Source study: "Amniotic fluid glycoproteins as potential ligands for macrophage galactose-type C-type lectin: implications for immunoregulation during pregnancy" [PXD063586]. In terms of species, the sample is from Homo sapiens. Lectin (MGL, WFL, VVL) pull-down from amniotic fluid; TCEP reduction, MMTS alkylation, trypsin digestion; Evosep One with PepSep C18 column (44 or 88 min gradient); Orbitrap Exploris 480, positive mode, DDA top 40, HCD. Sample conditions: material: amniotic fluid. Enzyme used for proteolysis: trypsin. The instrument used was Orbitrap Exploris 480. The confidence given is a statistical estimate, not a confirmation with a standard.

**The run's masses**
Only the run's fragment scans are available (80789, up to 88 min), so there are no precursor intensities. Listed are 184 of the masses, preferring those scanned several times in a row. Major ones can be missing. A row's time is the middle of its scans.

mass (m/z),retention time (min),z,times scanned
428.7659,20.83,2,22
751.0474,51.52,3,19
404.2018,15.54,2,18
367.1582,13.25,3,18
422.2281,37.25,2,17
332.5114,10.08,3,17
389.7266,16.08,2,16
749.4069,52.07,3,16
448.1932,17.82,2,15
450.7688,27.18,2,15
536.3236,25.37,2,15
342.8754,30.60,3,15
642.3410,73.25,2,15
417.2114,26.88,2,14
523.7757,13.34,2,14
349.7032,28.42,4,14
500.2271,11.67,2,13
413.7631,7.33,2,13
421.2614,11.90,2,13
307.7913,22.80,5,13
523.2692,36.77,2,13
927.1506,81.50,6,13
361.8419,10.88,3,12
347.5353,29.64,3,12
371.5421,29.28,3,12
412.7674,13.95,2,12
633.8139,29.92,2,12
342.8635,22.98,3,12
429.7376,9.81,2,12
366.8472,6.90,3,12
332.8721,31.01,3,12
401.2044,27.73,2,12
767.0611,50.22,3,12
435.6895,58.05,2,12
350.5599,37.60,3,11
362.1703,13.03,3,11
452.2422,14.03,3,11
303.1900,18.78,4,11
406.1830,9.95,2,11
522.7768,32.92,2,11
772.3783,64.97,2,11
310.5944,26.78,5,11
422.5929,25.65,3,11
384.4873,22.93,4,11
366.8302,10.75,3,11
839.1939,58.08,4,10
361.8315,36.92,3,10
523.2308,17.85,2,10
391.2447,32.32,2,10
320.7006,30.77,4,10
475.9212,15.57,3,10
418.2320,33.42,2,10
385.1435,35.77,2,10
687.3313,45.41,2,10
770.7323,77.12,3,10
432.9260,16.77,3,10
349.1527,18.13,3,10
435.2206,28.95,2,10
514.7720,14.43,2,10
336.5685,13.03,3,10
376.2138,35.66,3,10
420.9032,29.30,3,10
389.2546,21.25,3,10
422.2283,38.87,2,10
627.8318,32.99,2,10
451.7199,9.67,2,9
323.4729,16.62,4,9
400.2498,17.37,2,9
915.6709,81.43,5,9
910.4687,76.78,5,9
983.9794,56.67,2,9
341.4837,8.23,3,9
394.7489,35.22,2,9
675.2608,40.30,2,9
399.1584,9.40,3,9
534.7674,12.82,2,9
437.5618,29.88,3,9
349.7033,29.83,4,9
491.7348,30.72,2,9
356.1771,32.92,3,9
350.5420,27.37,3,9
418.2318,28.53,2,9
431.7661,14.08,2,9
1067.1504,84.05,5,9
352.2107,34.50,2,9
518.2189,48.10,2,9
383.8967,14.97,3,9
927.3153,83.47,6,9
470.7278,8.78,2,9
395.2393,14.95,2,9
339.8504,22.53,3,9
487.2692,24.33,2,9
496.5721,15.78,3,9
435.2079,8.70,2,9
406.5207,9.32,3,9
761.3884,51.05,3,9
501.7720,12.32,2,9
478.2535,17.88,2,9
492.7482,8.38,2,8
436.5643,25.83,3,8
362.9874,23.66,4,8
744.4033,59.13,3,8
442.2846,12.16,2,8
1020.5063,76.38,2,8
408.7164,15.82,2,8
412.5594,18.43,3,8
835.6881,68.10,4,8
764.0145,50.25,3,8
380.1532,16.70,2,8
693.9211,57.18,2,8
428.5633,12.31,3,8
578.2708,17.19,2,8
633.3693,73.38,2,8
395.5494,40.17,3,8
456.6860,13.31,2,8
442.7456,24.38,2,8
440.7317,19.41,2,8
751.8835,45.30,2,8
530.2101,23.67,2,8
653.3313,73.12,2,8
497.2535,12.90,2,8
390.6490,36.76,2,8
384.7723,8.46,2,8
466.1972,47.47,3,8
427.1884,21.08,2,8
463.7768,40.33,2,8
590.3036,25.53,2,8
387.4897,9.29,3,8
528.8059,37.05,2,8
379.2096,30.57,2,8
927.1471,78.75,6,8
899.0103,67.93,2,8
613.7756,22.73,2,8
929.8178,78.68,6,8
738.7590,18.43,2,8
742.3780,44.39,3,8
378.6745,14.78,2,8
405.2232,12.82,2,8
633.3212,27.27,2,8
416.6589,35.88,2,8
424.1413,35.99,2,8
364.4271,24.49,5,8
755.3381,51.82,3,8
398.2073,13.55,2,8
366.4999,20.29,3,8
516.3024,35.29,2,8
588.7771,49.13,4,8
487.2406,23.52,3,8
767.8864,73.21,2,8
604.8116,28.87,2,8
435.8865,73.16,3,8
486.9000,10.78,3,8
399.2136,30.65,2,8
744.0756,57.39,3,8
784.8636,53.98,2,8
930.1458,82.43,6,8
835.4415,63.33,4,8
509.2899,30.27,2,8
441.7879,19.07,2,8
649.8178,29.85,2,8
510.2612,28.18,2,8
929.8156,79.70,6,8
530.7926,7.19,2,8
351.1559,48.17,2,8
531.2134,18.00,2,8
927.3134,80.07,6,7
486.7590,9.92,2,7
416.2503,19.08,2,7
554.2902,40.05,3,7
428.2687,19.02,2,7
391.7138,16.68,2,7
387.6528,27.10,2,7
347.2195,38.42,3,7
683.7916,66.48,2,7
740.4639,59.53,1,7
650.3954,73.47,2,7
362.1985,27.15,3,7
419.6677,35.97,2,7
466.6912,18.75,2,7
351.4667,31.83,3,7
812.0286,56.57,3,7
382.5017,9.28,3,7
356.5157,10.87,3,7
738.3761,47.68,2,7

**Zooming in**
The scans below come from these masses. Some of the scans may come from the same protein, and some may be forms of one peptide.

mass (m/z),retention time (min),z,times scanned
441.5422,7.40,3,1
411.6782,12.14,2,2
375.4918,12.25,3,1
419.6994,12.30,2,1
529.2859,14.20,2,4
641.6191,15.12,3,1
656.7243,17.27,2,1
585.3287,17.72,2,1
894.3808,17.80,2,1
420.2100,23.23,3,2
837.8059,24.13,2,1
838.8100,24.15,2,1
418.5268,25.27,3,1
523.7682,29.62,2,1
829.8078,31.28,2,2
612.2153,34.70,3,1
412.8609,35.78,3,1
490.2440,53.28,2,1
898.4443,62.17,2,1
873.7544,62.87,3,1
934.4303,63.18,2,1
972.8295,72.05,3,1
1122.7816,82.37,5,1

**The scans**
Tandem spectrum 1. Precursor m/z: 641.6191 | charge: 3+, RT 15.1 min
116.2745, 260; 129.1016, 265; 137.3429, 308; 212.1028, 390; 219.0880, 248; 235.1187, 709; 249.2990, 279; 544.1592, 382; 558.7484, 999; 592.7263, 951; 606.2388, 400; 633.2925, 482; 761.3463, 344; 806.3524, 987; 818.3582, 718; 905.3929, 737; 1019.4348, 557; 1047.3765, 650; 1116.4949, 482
Peptide: KDNC(mmts)VTVPNSGQEDVDR selected as M+1 - 0.90
Annotated peaks:
116.2745, 260 <unassigned>; 129.1016, 265 <unassigned>; 137.3429, 308 <unassigned>; 212.1028, 390 <PN internal>; 219.0880, 248 <unassigned>; 235.1187, 709 <unassigned>; 249.2990, 279 <unassigned>; 544.1592, 382 <unassigned>; 558.7484, 999 <y10++>; 592.7263, 951 <unassigned>; 606.2388, 400 <b5+>; 633.2925, 482 <y5+>; 761.3463, 344 <y6+>; 806.3524, 987 <b7+>; 818.3582, 718 <y7+>; 905.3929, 737 <y8+>; 1019.4348, 557 <y9+>; 1047.3765, 650 <unassigned>; 1116.4949, 482 <y10+>

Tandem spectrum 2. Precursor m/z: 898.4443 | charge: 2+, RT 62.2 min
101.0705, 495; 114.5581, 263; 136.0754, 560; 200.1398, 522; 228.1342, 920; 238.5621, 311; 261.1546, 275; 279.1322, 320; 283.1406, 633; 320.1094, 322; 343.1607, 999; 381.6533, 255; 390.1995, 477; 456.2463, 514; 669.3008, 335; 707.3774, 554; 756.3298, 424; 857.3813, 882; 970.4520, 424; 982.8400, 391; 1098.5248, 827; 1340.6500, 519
Peptide: NLDILEGAITSAADQGAH - 0.90
Annotated peaks:
101.0705, 495 <Q immonium>; 114.5581, 263 <unassigned>; 136.0754, 560 <unassigned>; 200.1398, 522 <a2+>; 228.1342, 920 <b2+>; 238.5621, 311 <unassigned>; 261.1546, 275 <unassigned>; 279.1322, 320 <unassigned>; 283.1406, 633 <unassigned>; 320.1094, 322 <unassigned>; 343.1607, 999 <b3+>; 381.6533, 255 <unassigned>; 390.1995, 477 <unassigned>; 456.2463, 514 <b4+>; 669.3008, 335 <y7+>; 707.3774, 554 <unassigned>; 756.3298, 424 <y8+>; 857.3813, 882 <y9+>; 970.4520, 424 <y10+>; 982.8400, 391 <unassigned>; 1098.5248, 827 <y12+>; 1340.6500, 519 <y14+>

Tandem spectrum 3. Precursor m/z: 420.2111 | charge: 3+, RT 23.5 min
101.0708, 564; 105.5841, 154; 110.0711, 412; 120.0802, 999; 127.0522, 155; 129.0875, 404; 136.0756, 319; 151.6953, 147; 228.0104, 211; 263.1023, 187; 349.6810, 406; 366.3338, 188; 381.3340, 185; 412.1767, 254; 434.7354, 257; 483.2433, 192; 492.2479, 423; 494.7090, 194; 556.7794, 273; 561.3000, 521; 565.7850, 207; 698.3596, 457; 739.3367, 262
Peptide: GAFDGLHTVEGR - 0.90
Annotated peaks:
101.0708, 564 <a2+>; 105.5841, 154 <unassigned>; 110.0711, 412 <H immonium>; 120.0802, 999 <F immonium>; 127.0522, 155 <unassigned>; 129.0875, 404 <unassigned>; 136.0756, 319 <unassigned>; 151.6953, 147 <unassigned>; 228.0104, 211 <unassigned>; 263.1023, 187 <FD internal>; 349.6810, 406 <y6++>; 366.3338, 188 <unassigned>; 381.3340, 185 <unassigned>; 412.1767, 254 <unassigned>; 434.7354, 257 <y8++>; 483.2433, 192 <y9-H2O++>; 492.2479, 423 <y9++>; 494.7090, 194 <unassigned>; 556.7794, 273 <y10-H2O++>; 561.3000, 521 <y5+>; 565.7850, 207 <y10++>; 698.3596, 457 <y6+>; 739.3367, 262 <unassigned>

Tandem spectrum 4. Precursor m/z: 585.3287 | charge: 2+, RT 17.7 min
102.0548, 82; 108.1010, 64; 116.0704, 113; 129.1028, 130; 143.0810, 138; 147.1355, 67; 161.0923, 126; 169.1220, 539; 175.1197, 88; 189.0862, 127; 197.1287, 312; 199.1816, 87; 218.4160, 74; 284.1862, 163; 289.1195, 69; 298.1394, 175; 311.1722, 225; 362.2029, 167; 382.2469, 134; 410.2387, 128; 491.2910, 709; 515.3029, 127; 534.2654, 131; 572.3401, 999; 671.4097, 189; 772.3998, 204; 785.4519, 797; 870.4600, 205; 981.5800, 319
Peptide: STPVNVPISQK - 0.90
Annotated peaks:
102.0548, 82 <unassigned>; 108.1010, 64 <unassigned>; 116.0704, 113 <unassigned>; 129.1028, 130 <y1-H2O+>; 143.0810, 138 <unassigned>; 147.1355, 67 <unassigned>; 161.0923, 126 <a2+>; 169.1220, 539 <unassigned>; 175.1197, 88 <unassigned>; 189.0862, 127 <b2+>; 197.1287, 312 <PV internal>; 199.1816, 87 <unassigned>; 218.4160, 74 <unassigned>; 284.1862, 163 <unassigned>; 289.1195, 69 <unassigned>; 298.1394, 175 <unassigned>; 311.1722, 225 <PVN internal>; 362.2029, 167 <y3+>; 382.2469, 134 <unassigned>; 410.2387, 128 <PVNV internal>; 491.2910, 709 <y9++>; 515.3029, 127 <unassigned>; 534.2654, 131 <unassigned>; 572.3401, 999 <y5+>; 671.4097, 189 <y6+>; 772.3998, 204 <unassigned>; 785.4519, 797 <y7+>; 870.4600, 205 <unassigned>; 981.5800, 319 <y9+>

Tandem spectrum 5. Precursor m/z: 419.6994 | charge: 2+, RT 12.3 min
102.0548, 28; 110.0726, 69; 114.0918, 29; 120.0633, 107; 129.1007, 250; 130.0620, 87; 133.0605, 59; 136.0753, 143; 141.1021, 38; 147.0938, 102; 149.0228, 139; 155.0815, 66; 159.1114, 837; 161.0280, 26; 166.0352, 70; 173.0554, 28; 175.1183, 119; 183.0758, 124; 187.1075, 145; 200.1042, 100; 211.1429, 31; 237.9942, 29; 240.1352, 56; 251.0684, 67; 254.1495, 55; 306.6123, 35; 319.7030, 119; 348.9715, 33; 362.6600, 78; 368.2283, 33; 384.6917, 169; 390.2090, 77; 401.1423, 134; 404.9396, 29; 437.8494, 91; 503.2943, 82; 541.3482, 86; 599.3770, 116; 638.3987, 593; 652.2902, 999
Peptide: SVC(mmts)INTR - 0.90
Annotated peaks:
102.0548, 28 <unassigned>; 110.0726, 69 <unassigned>; 114.0918, 29 <unassigned>; 120.0633, 107 <unassigned>; 129.1007, 250 <unassigned>; 130.0620, 87 <unassigned>; 133.0605, 59 <unassigned>; 136.0753, 143 <unassigned>; 141.1021, 38 <unassigned>; 147.0938, 102 <unassigned>; 149.0228, 139 <unassigned>; 155.0815, 66 <unassigned>; 159.1114, 837 <a2+>; 161.0280, 26 <unassigned>; 166.0352, 70 <unassigned>; 173.0554, 28 <unassigned>; 175.1183, 119 <y1+>; 183.0758, 124 <unassigned>; 187.1075, 145 <b2+>; 200.1042, 100 <unassigned>; 211.1429, 31 <unassigned>; 237.9942, 29 <unassigned>; 240.1352, 56 <unassigned>; 251.0684, 67 <unassigned>; 254.1495, 55 <unassigned>; 306.6123, 35 <unassigned>; 319.7030, 119 <unassigned>; 348.9715, 33 <unassigned>; 362.6600, 78 <unassigned>; 368.2283, 33 <unassigned>; 384.6917, 169 <unassigned>; 390.2090, 77 <y3+>; 401.1423, 134 <unassigned>; 404.9396, 29 <unassigned>; 437.8494, 91 <unassigned>; 503.2943, 82 <y4+>; 541.3482, 86 <unassigned>; 599.3770, 116 <unassigned>; 638.3987, 593 <unassigned>; 652.2902, 999 <y5+>

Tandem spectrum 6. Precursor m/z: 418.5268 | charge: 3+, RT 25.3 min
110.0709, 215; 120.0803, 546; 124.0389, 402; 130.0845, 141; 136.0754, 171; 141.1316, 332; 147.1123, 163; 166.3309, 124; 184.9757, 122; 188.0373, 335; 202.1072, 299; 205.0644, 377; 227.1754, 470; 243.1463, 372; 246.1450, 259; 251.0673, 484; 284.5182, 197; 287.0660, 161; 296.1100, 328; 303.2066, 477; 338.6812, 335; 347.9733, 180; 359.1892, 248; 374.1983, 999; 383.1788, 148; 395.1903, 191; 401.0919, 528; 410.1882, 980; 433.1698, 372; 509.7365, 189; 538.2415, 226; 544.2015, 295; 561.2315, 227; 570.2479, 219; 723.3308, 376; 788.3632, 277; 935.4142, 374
Peptide: LGM(ox)FNIQHC(mmts)K selected as M+1 - 0.99
Annotated peaks:
110.0709, 215 <H immonium>; 120.0803, 546 <F immonium>; 124.0389, 402 <unassigned>; 130.0845, 141 <y1-NH3+>; 136.0754, 171 <unassigned>; 141.1316, 332 <unassigned>; 147.1123, 163 <y1+>; 166.3309, 124 <unassigned>; 184.9757, 122 <unassigned>; 188.0373, 335 <unassigned>; 202.1072, 299 <unassigned>; 205.0644, 377 <unassigned>; 227.1754, 470 <unassigned>; 243.1463, 372 <unassigned>; 246.1450, 259 <unassigned>; 251.0673, 484 <unassigned>; 284.5182, 197 <unassigned>; 287.0660, 161 <unassigned>; 296.1100, 328 <y2+>; 303.2066, 477 <unassigned>; 338.6812, 335 <unassigned>; 347.9733, 180 <unassigned>; 359.1892, 248 <unassigned>; 374.1983, 999 <unassigned>; 383.1788, 148 <unassigned>; 395.1903, 191 <unassigned>; 401.0919, 528 <unassigned>; 410.1882, 980 <unassigned>; 433.1698, 372 <y3+>; 509.7365, 189 <unassigned>; 538.2415, 226 <unassigned>; 544.2015, 295 <y4-NH3+>; 561.2315, 227 <y4+>; 570.2479, 219 <y9++>; 723.3308, 376 <unassigned>; 788.3632, 277 <y6+>; 935.4142, 374 <y7+>

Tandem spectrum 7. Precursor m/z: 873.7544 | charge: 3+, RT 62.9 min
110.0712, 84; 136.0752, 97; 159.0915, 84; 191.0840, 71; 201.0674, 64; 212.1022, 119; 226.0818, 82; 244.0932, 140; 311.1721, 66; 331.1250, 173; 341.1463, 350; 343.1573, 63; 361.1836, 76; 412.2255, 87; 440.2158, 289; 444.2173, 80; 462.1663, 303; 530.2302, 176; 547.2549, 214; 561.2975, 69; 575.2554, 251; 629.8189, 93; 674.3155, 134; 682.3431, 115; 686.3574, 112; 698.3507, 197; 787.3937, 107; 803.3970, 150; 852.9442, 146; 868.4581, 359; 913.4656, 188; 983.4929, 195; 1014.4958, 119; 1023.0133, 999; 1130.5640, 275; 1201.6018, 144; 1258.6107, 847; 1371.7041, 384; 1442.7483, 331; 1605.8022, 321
Peptide: MSENIPNEVYALGAFDGLHTVEGR - 0.99
Annotated peaks:
110.0712, 84 <H immonium>; 136.0752, 97 <Y immonium>; 159.0915, 84 <unassigned>; 191.0840, 71 <a2+>; 201.0674, 64 <b2-H2O+>; 212.1022, 119 <PN internal>; 226.0818, 82 <EN-H2O internal>; 244.0932, 140 <EN internal>; 311.1721, 66 <unassigned>; 331.1250, 173 <SEN internal>; 341.1463, 350 <PNE internal>; 343.1573, 63 <unassigned>; 361.1836, 76 <y3+>; 412.2255, 87 <unassigned>; 440.2158, 289 <PNEV internal>; 444.2173, 80 <unassigned>; 462.1663, 303 <b4+>; 530.2302, 176 <unassigned>; 547.2549, 214 <a5+>; 561.2975, 69 <y5+>; 575.2554, 251 <b5+>; 629.8189, 93 <y12++>; 674.3155, 134 <PNEVYA internal>; 682.3431, 115 <unassigned>; 686.3574, 112 <y13++>; 698.3507, 197 <y6+>; 787.3937, 107 <unassigned>; 803.3970, 150 <y15++>; 852.9442, 146 <y16++>; 868.4581, 359 <y8+>; 913.4656, 188 <unassigned>; 983.4929, 195 <y9+>; 1014.4958, 119 <y19-NH3++>; 1023.0133, 999 <y19++>; 1130.5640, 275 <y10+>; 1201.6018, 144 <y11+>; 1258.6107, 847 <y12+>; 1371.7041, 384 <y13+>; 1442.7483, 331 <y14+>; 1605.8022, 321 <y15+>

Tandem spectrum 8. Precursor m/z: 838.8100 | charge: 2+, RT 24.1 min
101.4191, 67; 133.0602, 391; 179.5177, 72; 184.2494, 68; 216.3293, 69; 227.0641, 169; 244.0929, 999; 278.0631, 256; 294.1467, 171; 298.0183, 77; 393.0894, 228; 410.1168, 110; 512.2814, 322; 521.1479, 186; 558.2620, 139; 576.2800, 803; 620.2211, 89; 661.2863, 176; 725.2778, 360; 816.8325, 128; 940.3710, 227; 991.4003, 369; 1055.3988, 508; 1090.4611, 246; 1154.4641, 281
Peptide: DQC(mmts)QVDSQC(mmts)PGQM(ox)K selected as M+2 - 0.99
Annotated peaks:
101.4191, 67 <unassigned>; 133.0602, 391 <unassigned>; 179.5177, 72 <unassigned>; 184.2494, 68 <unassigned>; 216.3293, 69 <unassigned>; 227.0641, 169 <b2-NH3+>; 244.0929, 999 <b2+>; 278.0631, 256 <QC(mmts) internal>; 294.1467, 171 <y2+>; 298.0183, 77 <unassigned>; 393.0894, 228 <b3+>; 410.1168, 110 <unassigned>; 512.2814, 322 <y5-CH4SO+>; 521.1479, 186 <b4+>; 558.2620, 139 <unassigned>; 576.2800, 803 <y5+>; 620.2211, 89 <b5+>; 661.2863, 176 <unassigned>; 725.2778, 360 <y6+>; 816.8325, 128 <unassigned>; 940.3710, 227 <y8+>; 991.4003, 369 <y9-CH4SO+>; 1055.3988, 508 <y9+>; 1090.4611, 246 <y10-CH4SO+>; 1154.4641, 281 <y10+>

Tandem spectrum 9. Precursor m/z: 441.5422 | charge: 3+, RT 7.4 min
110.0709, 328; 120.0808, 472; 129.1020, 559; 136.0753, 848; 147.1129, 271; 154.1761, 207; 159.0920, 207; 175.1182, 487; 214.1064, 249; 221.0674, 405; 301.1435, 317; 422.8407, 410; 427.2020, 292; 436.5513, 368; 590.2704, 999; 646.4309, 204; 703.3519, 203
Peptide: KDNDFIYHDR - 0.90
Annotated peaks:
110.0709, 328 <H immonium>; 120.0808, 472 <F immonium>; 129.1020, 559 <unassigned>; 136.0753, 848 <Y immonium>; 147.1129, 271 <unassigned>; 154.1761, 207 <unassigned>; 159.0920, 207 <unassigned>; 175.1182, 487 <y1+>; 214.1064, 249 <y3++>; 221.0674, 405 <unassigned>; 301.1435, 317 <unassigned>; 422.8407, 410 <unassigned>; 427.2020, 292 <y3+>; 436.5513, 368 <unassigned>; 590.2704, 999 <y4+>; 646.4309, 204 <unassigned>; 703.3519, 203 <y5+>

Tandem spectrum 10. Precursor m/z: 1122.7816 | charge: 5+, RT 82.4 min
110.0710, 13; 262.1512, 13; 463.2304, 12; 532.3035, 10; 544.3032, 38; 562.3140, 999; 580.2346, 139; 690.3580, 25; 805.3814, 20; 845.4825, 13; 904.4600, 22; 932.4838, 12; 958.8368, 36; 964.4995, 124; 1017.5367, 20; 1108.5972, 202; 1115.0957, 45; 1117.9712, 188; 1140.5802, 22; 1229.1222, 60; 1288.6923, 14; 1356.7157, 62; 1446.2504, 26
Peptide: unassigned

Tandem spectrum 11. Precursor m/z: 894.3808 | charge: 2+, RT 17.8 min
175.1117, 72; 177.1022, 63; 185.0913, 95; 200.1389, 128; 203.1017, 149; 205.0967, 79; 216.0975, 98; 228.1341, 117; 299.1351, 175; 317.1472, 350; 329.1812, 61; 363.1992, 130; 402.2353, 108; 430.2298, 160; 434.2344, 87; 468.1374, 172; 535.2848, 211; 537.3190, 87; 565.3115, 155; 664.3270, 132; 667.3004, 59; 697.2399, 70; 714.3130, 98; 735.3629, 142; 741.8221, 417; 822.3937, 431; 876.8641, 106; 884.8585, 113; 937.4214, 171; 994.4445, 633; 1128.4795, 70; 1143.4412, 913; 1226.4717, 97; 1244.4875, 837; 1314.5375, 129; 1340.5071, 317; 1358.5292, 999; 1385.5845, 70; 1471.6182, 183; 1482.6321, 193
Peptide: TTNLNTC(mmts)GDSAETASTR - 0.99
Annotated peaks:
175.1117, 72 <unassigned>; 177.1022, 63 <unassigned>; 185.0913, 95 <b2-H2O+>; 200.1389, 128 <NL-CO internal>; 203.1017, 149 <b2+>; 205.0967, 79 <unassigned>; 216.0975, 98 <TN internal>; 228.1341, 117 <NL internal>; 299.1351, 175 <b3-H2O+>; 317.1472, 350 <b3+>; 329.1812, 61 <TNL internal>; 363.1992, 130 <y3+>; 402.2353, 108 <a4+>; 430.2298, 160 <b4+>; 434.2344, 87 <y4+>; 468.1374, 172 <unassigned>; 535.2848, 211 <y5+>; 537.3190, 87 <unassigned>; 565.3115, 155 <unassigned>; 664.3270, 132 <y6+>; 667.3004, 59 <unassigned>; 697.2399, 70 <unassigned>; 714.3130, 98 <unassigned>; 735.3629, 142 <y7+>; 741.8221, 417 <unassigned>; 822.3937, 431 <y8+>; 876.8641, 106 <unassigned>; 884.8585, 113 <unassigned>; 937.4214, 171 <y9+>; 994.4445, 633 <y10+>; 1128.4795, 70 <unassigned>; 1143.4412, 913 <y11+>; 1226.4717, 97 <y12-H2O+>; 1244.4875, 837 <y12+>; 1314.5375, 129 <unassigned>; 1340.5071, 317 <unassigned>; 1358.5292, 999 <y13+>; 1385.5845, 70 <unassigned>; 1471.6182, 183 <y14+>; 1482.6321, 193 <unassigned>

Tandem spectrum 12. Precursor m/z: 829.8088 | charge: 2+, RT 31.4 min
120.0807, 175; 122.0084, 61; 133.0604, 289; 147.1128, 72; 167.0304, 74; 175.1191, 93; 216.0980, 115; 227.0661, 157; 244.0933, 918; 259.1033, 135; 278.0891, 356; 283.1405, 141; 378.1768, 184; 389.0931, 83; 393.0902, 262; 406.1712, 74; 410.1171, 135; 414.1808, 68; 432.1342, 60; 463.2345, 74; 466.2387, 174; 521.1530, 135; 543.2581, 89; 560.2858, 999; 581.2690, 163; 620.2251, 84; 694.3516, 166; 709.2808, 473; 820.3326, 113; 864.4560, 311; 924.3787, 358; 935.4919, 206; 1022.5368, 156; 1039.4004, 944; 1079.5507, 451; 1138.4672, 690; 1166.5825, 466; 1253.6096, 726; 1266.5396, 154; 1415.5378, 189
Peptide: DQC(mmts)QVDSQC(mmts)PGQMK - 0.99
Annotated peaks:
120.0807, 175 <unassigned>; 122.0084, 61 <unassigned>; 133.0604, 289 <unassigned>; 147.1128, 72 <y1+>; 167.0304, 74 <unassigned>; 175.1191, 93 <unassigned>; 216.0980, 115 <a2+>; 227.0661, 157 <b2-NH3+>; 244.0933, 918 <b2+>; 259.1033, 135 <unassigned>; 278.0891, 356 <unassigned>; 283.1405, 141 <PGQ internal>; 378.1768, 184 <unassigned>; 389.0931, 83 <unassigned>; 393.0902, 262 <b3+>; 406.1712, 74 <unassigned>; 410.1171, 135 <unassigned>; 414.1808, 68 <PGQM internal>; 432.1342, 60 <unassigned>; 463.2345, 74 <y4+>; 466.2387, 174 <unassigned>; 521.1530, 135 <b4+>; 543.2581, 89 <y5-NH3+>; 560.2858, 999 <y5+>; 581.2690, 163 <unassigned>; 620.2251, 84 <b5+>; 694.3516, 166 <unassigned>; 709.2808, 473 <y6+>; 820.3326, 113 <unassigned>; 864.4560, 311 <unassigned>; 924.3787, 358 <y8+>; 935.4919, 206 <unassigned>; 1022.5368, 156 <unassigned>; 1039.4004, 944 <y9+>; 1079.5507, 451 <unassigned>; 1138.4672, 690 <y10+>; 1166.5825, 466 <unassigned>; 1253.6096, 726 <unassigned>; 1266.5396, 154 <y11+>; 1415.5378, 189 <y12+>

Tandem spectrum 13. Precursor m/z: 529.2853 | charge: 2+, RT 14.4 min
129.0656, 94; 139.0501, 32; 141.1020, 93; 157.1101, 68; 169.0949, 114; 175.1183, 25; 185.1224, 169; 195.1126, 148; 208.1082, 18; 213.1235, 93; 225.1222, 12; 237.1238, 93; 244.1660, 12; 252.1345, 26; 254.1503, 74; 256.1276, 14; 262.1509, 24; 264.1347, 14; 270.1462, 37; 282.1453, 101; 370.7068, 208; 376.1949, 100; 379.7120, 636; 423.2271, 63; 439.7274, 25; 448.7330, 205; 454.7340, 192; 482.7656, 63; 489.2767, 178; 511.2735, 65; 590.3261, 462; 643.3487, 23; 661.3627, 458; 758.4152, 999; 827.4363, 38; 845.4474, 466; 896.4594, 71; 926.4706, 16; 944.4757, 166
Peptide: unidentified

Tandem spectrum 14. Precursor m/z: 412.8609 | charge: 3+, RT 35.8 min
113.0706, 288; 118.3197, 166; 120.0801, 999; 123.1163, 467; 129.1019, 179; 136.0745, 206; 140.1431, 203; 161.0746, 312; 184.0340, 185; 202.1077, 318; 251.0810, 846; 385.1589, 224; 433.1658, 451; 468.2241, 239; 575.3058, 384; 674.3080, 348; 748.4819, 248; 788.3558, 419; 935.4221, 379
Peptide: LGMFNIQHC(mmts)K - 0.90
Annotated peaks:
113.0706, 288 <unassigned>; 118.3197, 166 <unassigned>; 120.0801, 999 <F immonium>; 123.1163, 467 <unassigned>; 129.1019, 179 <y1-H2O+>; 136.0745, 206 <unassigned>; 140.1431, 203 <unassigned>; 161.0746, 312 <unassigned>; 184.0340, 185 <unassigned>; 202.1077, 318 <unassigned>; 251.0810, 846 <unassigned>; 385.1589, 224 <unassigned>; 433.1658, 451 <y3+>; 468.2241, 239 <y7++>; 575.3058, 384 <unassigned>; 674.3080, 348 <y5+>; 748.4819, 248 <unassigned>; 788.3558, 419 <y6+>; 935.4221, 379 <y7+>

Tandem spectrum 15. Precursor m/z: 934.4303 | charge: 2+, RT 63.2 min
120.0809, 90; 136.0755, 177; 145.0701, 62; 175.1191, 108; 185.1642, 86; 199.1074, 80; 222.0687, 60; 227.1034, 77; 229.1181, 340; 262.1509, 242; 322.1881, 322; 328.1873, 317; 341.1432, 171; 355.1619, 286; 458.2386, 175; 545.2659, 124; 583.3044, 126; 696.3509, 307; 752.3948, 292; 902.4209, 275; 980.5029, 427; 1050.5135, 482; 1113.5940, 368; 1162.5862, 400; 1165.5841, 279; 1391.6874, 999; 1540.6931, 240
Peptide: IDVC(mmts)PENAEVTLTDFR - 0.99
Annotated peaks:
120.0809, 90 <F immonium>; 136.0755, 177 <unassigned>; 145.0701, 62 <unassigned>; 175.1191, 108 <y1+>; 185.1642, 86 <unassigned>; 199.1074, 80 <PE-CO internal>; 222.0687, 60 <unassigned>; 227.1034, 77 <PE internal>; 229.1181, 340 <b2+>; 262.1509, 242 <unassigned>; 322.1881, 322 <y2+>; 328.1873, 317 <b3+>; 341.1432, 171 <PEN internal>; 355.1619, 286 <unassigned>; 458.2386, 175 <unassigned>; 545.2659, 124 <unassigned>; 583.3044, 126 <y10++>; 696.3509, 307 <y12++>; 752.3948, 292 <y6+>; 902.4209, 275 <unassigned>; 980.5029, 427 <y8+>; 1050.5135, 482 <unassigned>; 1113.5940, 368 <unassigned>; 1162.5862, 400 <unassigned>; 1165.5841, 279 <y10+>; 1391.6874, 999 <y12+>; 1540.6931, 240 <y13+>

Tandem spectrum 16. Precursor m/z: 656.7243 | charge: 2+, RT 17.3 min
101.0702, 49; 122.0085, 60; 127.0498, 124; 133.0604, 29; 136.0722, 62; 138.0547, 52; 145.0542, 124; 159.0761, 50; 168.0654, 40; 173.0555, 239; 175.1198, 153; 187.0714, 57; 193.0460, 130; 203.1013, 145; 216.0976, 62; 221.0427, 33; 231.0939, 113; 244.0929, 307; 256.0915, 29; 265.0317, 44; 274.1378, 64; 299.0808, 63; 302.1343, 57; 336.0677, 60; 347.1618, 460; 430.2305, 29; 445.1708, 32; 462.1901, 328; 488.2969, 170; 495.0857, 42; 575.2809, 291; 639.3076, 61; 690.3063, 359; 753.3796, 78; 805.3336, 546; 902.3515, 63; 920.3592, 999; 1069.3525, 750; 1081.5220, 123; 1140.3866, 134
Peptide: GDAC(mmts)DDDIDGDR - 0.99
Annotated peaks:
101.0702, 49 <unassigned>; 122.0085, 60 <unassigned>; 127.0498, 124 <unassigned>; 133.0604, 29 <unassigned>; 136.0722, 62 <unassigned>; 138.0547, 52 <unassigned>; 145.0542, 124 <unassigned>; 159.0761, 50 <DA-CO internal>; 168.0654, 40 <unassigned>; 173.0555, 239 <b2+>; 175.1198, 153 <y1+>; 187.0714, 57 <DA internal>; 193.0460, 130 <AC(mmts)-CO internal>; 203.1013, 145 <unassigned>; 216.0976, 62 <a3+>; 221.0427, 33 <AC(mmts) internal>; 231.0939, 113 <unassigned>; 244.0929, 307 <b3+>; 256.0915, 29 <unassigned>; 265.0317, 44 <C(mmts)D internal>; 274.1378, 64 <unassigned>; 299.0808, 63 <unassigned>; 302.1343, 57 <unassigned>; 336.0677, 60 <DAC(mmts) internal>; 347.1618, 460 <y3+>; 430.2305, 29 <unassigned>; 445.1708, 32 <y4-NH3+>; 462.1901, 328 <y4+>; 488.2969, 170 <unassigned>; 495.0857, 42 <C(mmts)DDD internal>; 575.2809, 291 <y5+>; 639.3076, 61 <unassigned>; 690.3063, 359 <y6+>; 753.3796, 78 <unassigned>; 805.3336, 546 <y7+>; 902.3515, 63 <y8-H2O+>; 920.3592, 999 <y8+>; 1069.3525, 750 <y9+>; 1081.5220, 123 <unassigned>; 1140.3866, 134 <y10+>

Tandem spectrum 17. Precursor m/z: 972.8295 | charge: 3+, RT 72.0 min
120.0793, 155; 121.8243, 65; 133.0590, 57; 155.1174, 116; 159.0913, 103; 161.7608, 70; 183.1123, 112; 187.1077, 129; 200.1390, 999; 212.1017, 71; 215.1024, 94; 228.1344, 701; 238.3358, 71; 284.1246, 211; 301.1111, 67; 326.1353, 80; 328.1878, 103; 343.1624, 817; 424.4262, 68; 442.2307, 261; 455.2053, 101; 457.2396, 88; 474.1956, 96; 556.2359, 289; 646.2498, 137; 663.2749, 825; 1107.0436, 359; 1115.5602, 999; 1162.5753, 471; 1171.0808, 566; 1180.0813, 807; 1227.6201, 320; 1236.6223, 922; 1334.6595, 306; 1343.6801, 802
Peptide: no reliable match

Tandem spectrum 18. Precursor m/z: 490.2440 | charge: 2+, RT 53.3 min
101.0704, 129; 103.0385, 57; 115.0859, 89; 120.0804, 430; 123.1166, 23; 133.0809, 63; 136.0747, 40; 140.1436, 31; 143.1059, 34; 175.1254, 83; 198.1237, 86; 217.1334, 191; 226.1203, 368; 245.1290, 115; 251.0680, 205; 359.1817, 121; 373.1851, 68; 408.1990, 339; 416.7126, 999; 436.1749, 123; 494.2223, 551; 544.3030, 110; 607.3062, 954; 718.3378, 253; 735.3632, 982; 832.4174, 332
Peptide: FPQLGLC(mmts)R - 0.98
Annotated peaks:
101.0704, 129 <Q immonium>; 103.0385, 57 <unassigned>; 115.0859, 89 <unassigned>; 120.0804, 430 <F immonium>; 123.1166, 23 <unassigned>; 133.0809, 63 <unassigned>; 136.0747, 40 <unassigned>; 140.1436, 31 <unassigned>; 143.1059, 34 <unassigned>; 175.1254, 83 <unassigned>; 198.1237, 86 <PQ-CO internal>; 217.1334, 191 <a2+>; 226.1203, 368 <PQ internal>; 245.1290, 115 <b2+>; 251.0680, 205 <unassigned>; 359.1817, 121 <unassigned>; 373.1851, 68 <b3+>; 408.1990, 339 <y7-NH3++>; 416.7126, 999 <y7++>; 436.1749, 123 <unassigned>; 494.2223, 551 <y4+>; 544.3030, 110 <unassigned>; 607.3062, 954 <y5+>; 718.3378, 253 <y6-NH3+>; 735.3632, 982 <y6+>; 832.4174, 332 <y7+>

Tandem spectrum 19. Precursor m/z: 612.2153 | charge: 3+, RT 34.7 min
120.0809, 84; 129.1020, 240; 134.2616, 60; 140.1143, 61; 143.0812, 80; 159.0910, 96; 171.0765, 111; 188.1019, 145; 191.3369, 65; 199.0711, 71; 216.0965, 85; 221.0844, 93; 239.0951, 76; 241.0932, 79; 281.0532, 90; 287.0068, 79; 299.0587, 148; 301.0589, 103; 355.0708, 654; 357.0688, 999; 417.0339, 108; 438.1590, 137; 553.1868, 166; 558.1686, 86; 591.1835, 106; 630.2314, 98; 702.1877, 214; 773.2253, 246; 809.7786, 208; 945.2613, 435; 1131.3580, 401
Peptide: NTDEDKWGDAC(mmts)DNC(mmts)R selected as M+1 - 0.99
Annotated peaks:
120.0809, 84 <unassigned>; 129.1020, 240 <unassigned>; 134.2616, 60 <unassigned>; 140.1143, 61 <unassigned>; 143.0812, 80 <unassigned>; 159.0910, 96 <W immonium>; 171.0765, 111 <unassigned>; 188.1019, 145 <a2+>; 191.3369, 65 <unassigned>; 199.0711, 71 <b2-NH3+>; 216.0965, 85 <b2+>; 221.0844, 93 <unassigned>; 239.0951, 76 <unassigned>; 241.0932, 79 <unassigned>; 281.0532, 90 <unassigned>; 287.0068, 79 <unassigned>; 299.0587, 148 <unassigned>; 301.0589, 103 <unassigned>; 355.0708, 654 <unassigned>; 357.0688, 999 <unassigned>; 417.0339, 108 <unassigned>; 438.1590, 137 <y3+>; 553.1868, 166 <y4+>; 558.1686, 86 <b5-NH3+>; 591.1835, 106 <unassigned>; 630.2314, 98 <y10++>; 702.1877, 214 <y5+>; 773.2253, 246 <y6+>; 809.7786, 208 <y13++>; 945.2613, 435 <y8+>; 1131.3580, 401 <y9+>

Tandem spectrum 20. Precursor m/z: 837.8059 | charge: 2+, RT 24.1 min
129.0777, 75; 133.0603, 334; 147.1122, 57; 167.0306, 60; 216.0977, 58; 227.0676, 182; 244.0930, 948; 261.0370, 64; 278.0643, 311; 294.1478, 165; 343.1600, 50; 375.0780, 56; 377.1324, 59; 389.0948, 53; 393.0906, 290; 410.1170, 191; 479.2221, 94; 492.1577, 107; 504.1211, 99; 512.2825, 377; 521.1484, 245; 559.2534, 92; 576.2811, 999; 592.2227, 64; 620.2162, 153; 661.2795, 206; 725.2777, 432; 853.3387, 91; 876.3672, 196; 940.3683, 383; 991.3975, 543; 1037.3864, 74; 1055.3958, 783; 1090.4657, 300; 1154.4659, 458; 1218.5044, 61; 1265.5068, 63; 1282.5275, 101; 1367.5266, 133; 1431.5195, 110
Against scan 12, this peptide measures about 15.99 Da heavier. The peaks in common include scan 12's b2+, b3+, b4+, b5+ and y1+. Shifted by that mass: scan 12's y5+ to 576.2811, y6+ to 725.2777, y8+ to 940.3683, y9+ to 1055.3958, y10+ to 1154.4659.
Peptide: DQC(mmts)QVDSQC(mmts)PGQM(ox)K - 0.99
Annotated peaks:
129.0777, 75 <unassigned>; 133.0603, 334 <unassigned>; 147.1122, 57 <y1+>; 167.0306, 60 <unassigned>; 216.0977, 58 <a2+>; 227.0676, 182 <b2-NH3+>; 244.0930, 948 <b2+>; 261.0370, 64 <unassigned>; 278.0643, 311 <QC(mmts) internal>; 294.1478, 165 <y2+>; 343.1600, 50 <QVD internal>; 375.0780, 56 <b3-H2O+>; 377.1324, 59 <C(mmts)QV internal>; 389.0948, 53 <unassigned>; 393.0906, 290 <b3+>; 410.1170, 191 <unassigned>; 479.2221, 94 <unassigned>; 492.1577, 107 <C(mmts)QVD internal>; 504.1211, 99 <b4-NH3+>; 512.2825, 377 <y5-CH4SO+>; 521.1484, 245 <b4+>; 559.2534, 92 <y5-NH3+>; 576.2811, 999 <y5+>; 592.2227, 64 <a5+>; 620.2162, 153 <b5+>; 661.2795, 206 <y6-CH4SO+>; 725.2777, 432 <y6+>; 853.3387, 91 <y7+>; 876.3672, 196 <y8-CH4SO+>; 940.3683, 383 <y8+>; 991.3975, 543 <y9-CH4SO+>; 1037.3864, 74 <y9-H2O+>; 1055.3958, 783 <y9+>; 1090.4657, 300 <y10-CH4SO+>; 1154.4659, 458 <y10+>; 1218.5044, 61 <unassigned>; 1265.5068, 63 <y11-NH3+>; 1282.5275, 101 <y11+>; 1367.5266, 133 <y12-CH4SO+>; 1431.5195, 110 <y12+>

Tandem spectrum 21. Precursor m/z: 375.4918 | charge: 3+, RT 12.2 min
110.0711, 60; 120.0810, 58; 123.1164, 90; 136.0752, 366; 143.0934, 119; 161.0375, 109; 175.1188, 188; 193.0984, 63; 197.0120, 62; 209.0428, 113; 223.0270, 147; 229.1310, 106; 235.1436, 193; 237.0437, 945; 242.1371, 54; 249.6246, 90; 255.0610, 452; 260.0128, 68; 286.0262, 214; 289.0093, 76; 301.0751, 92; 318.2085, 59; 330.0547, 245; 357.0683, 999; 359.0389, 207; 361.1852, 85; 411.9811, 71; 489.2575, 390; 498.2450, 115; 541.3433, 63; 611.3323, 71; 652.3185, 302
Peptide: SC(mmts)GGYLHADR - 0.90
Annotated peaks:
110.0711, 60 <H immonium>; 120.0810, 58 <unassigned>; 123.1164, 90 <unassigned>; 136.0752, 366 <Y immonium>; 143.0934, 119 <unassigned>; 161.0375, 109 <unassigned>; 175.1188, 188 <y1+>; 193.0984, 63 <unassigned>; 197.0120, 62 <unassigned>; 209.0428, 113 <a2+>; 223.0270, 147 <unassigned>; 229.1310, 106 <unassigned>; 235.1436, 193 <unassigned>; 237.0437, 945 <unassigned>; 242.1371, 54 <unassigned>; 249.6246, 90 <y4++>; 255.0610, 452 <unassigned>; 260.0128, 68 <unassigned>; 286.0262, 214 <unassigned>; 289.0093, 76 <unassigned>; 301.0751, 92 <unassigned>; 318.2085, 59 <unassigned>; 330.0547, 245 <unassigned>; 357.0683, 999 <unassigned>; 359.0389, 207 <unassigned>; 361.1852, 85 <y3+>; 411.9811, 71 <unassigned>; 489.2575, 390 <unassigned>; 498.2450, 115 <y4+>; 541.3433, 63 <unassigned>; 611.3323, 71 <y5+>; 652.3185, 302 <unassigned>

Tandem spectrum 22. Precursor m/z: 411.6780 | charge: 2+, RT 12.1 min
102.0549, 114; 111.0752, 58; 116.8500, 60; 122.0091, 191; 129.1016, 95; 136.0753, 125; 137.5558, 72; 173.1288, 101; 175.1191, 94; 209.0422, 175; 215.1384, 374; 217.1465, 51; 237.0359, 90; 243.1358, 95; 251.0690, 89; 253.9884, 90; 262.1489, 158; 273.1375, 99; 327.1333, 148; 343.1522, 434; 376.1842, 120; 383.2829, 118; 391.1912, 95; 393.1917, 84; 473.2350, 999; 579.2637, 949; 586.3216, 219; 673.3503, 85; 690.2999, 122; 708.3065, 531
Peptide: C(mmts)SLPNDK - 0.95
Annotated peaks:
102.0549, 114 <unassigned>; 111.0752, 58 <unassigned>; 116.8500, 60 <unassigned>; 122.0091, 191 <a1+>; 129.1016, 95 <y1-H2O+>; 136.0753, 125 <unassigned>; 137.5558, 72 <unassigned>; 173.1288, 101 <unassigned>; 175.1191, 94 <unassigned>; 209.0422, 175 <a2+>; 215.1384, 374 <unassigned>; 217.1465, 51 <unassigned>; 237.0359, 90 <b2+>; 243.1358, 95 <unassigned>; 251.0690, 89 <unassigned>; 253.9884, 90 <unassigned>; 262.1489, 158 <unassigned>; 273.1375, 99 <unassigned>; 327.1333, 148 <unassigned>; 343.1522, 434 <unassigned>; 376.1842, 120 <y3+>; 383.2829, 118 <unassigned>; 391.1912, 95 <unassigned>; 393.1917, 84 <unassigned>; 473.2350, 999 <y4+>; 579.2637, 949 <unassigned>; 586.3216, 219 <y5+>; 673.3503, 85 <y6+>; 690.2999, 122 <unassigned>; 708.3065, 531 <unassigned>

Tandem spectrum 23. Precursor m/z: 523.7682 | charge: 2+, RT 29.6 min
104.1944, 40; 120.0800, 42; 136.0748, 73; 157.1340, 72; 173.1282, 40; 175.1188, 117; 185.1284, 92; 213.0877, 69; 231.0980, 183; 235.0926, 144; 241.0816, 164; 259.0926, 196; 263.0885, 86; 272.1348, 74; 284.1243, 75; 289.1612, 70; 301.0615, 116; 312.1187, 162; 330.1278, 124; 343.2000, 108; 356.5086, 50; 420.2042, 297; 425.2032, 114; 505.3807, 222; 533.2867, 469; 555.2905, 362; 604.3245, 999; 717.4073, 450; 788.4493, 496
Peptide: EEALALMNR - 0.99
Annotated peaks:
104.1944, 40 <unassigned>; 120.0800, 42 <unassigned>; 136.0748, 73 <unassigned>; 157.1340, 72 <AL-CO internal>; 173.1282, 40 <unassigned>; 175.1188, 117 <y1+>; 185.1284, 92 <AL internal>; 213.0877, 69 <unassigned>; 231.0980, 183 <a2+>; 235.0926, 144 <unassigned>; 241.0816, 164 <b2-H2O+>; 259.0926, 196 <b2+>; 263.0885, 86 <unassigned>; 272.1348, 74 <y2-NH3+>; 284.1243, 75 <unassigned>; 289.1612, 70 <y2+>; 301.0615, 116 <unassigned>; 312.1187, 162 <b3-H2O+>; 330.1278, 124 <b3+>; 343.2000, 108 <unassigned>; 356.5086, 50 <unassigned>; 420.2042, 297 <y3+>; 425.2032, 114 <b4-H2O+>; 505.3807, 222 <unassigned>; 533.2867, 469 <y4+>; 555.2905, 362 <unassigned>; 604.3245, 999 <y5+>; 717.4073, 450 <y6+>; 788.4493, 496 <y7+>

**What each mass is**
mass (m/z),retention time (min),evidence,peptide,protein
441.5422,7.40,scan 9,KDNDFIYHDR,PDCD6IP
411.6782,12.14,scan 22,C(mmts)SLPNDK,WFDC2
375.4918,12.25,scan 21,SC(mmts)GGYLHADR,CUBN
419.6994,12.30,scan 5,SVC(mmts)INTR,COMP
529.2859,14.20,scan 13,not assigned,-
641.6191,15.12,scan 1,KDNC(mmts)VTVPNSGQEDVDR selected as M+1,COMP
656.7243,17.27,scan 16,GDAC(mmts)DDDIDGDR,COMP
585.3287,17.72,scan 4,STPVNVPISQK,PDCD6IP
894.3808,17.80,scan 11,TTNLNTC(mmts)GDSAETASTR,VNN1
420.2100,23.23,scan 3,GAFDGLHTVEGR,VNN1
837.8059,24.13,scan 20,DQC(mmts)QVDSQC(mmts)PGQM(ox)K,WFDC2
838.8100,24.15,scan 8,DQC(mmts)QVDSQC(mmts)PGQM(ox)K selected as M+2,WFDC2
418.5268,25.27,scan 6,LGM(ox)FNIQHC(mmts)K selected as M+1,SERPINA1
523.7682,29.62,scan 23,EEALALMNR,VNN1
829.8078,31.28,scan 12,DQC(mmts)QVDSQC(mmts)PGQMK,WFDC2
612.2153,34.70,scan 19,NTDEDKWGDAC(mmts)DNC(mmts)R selected as M+1,COMP
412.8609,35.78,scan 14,LGMFNIQHC(mmts)K,SERPINA1
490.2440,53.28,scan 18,FPQLGLC(mmts)R,WFDC2
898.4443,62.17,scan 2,NLDILEGAITSAADQGAH,VNN1
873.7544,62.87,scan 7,MSENIPNEVYALGAFDGLHTVEGR,VNN1
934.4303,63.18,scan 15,IDVC(mmts)PENAEVTLTDFR,COMP (or a close relative)
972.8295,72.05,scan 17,not assigned,-
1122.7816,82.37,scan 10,not assigned,-

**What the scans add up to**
- Scans 1, 5, 15, 16 and 19: 5 peptides of Cartilage oligomeric matrix protein (COMP, P49747). These scans cover residues 195-201, 289-305, 338-352, 368-379 and 517-532 of its 757 residues. 1 of the peptides could also come from a close relative.
- Scans 2, 3, 7, 11 and 23: 5 peptides of Pantetheinase (VNN1, O95497). These scans cover residues 47-73, 369-392 and 405-421 of its 513 residues.
- Scans 4 and 9: 2 peptides of Programmed cell death 6-interacting protein (PDCD6IP, Q8WUM4). These scans cover residues 313-322 and 340-350 of its 868 residues.
- Scans 8, 12, 18, 20 and 22: 3 peptides of WAP four-disulfide core domain protein 2 (WFDC2, Q14508). These scans cover residues 70-76 and 87-108 of its 124 residues.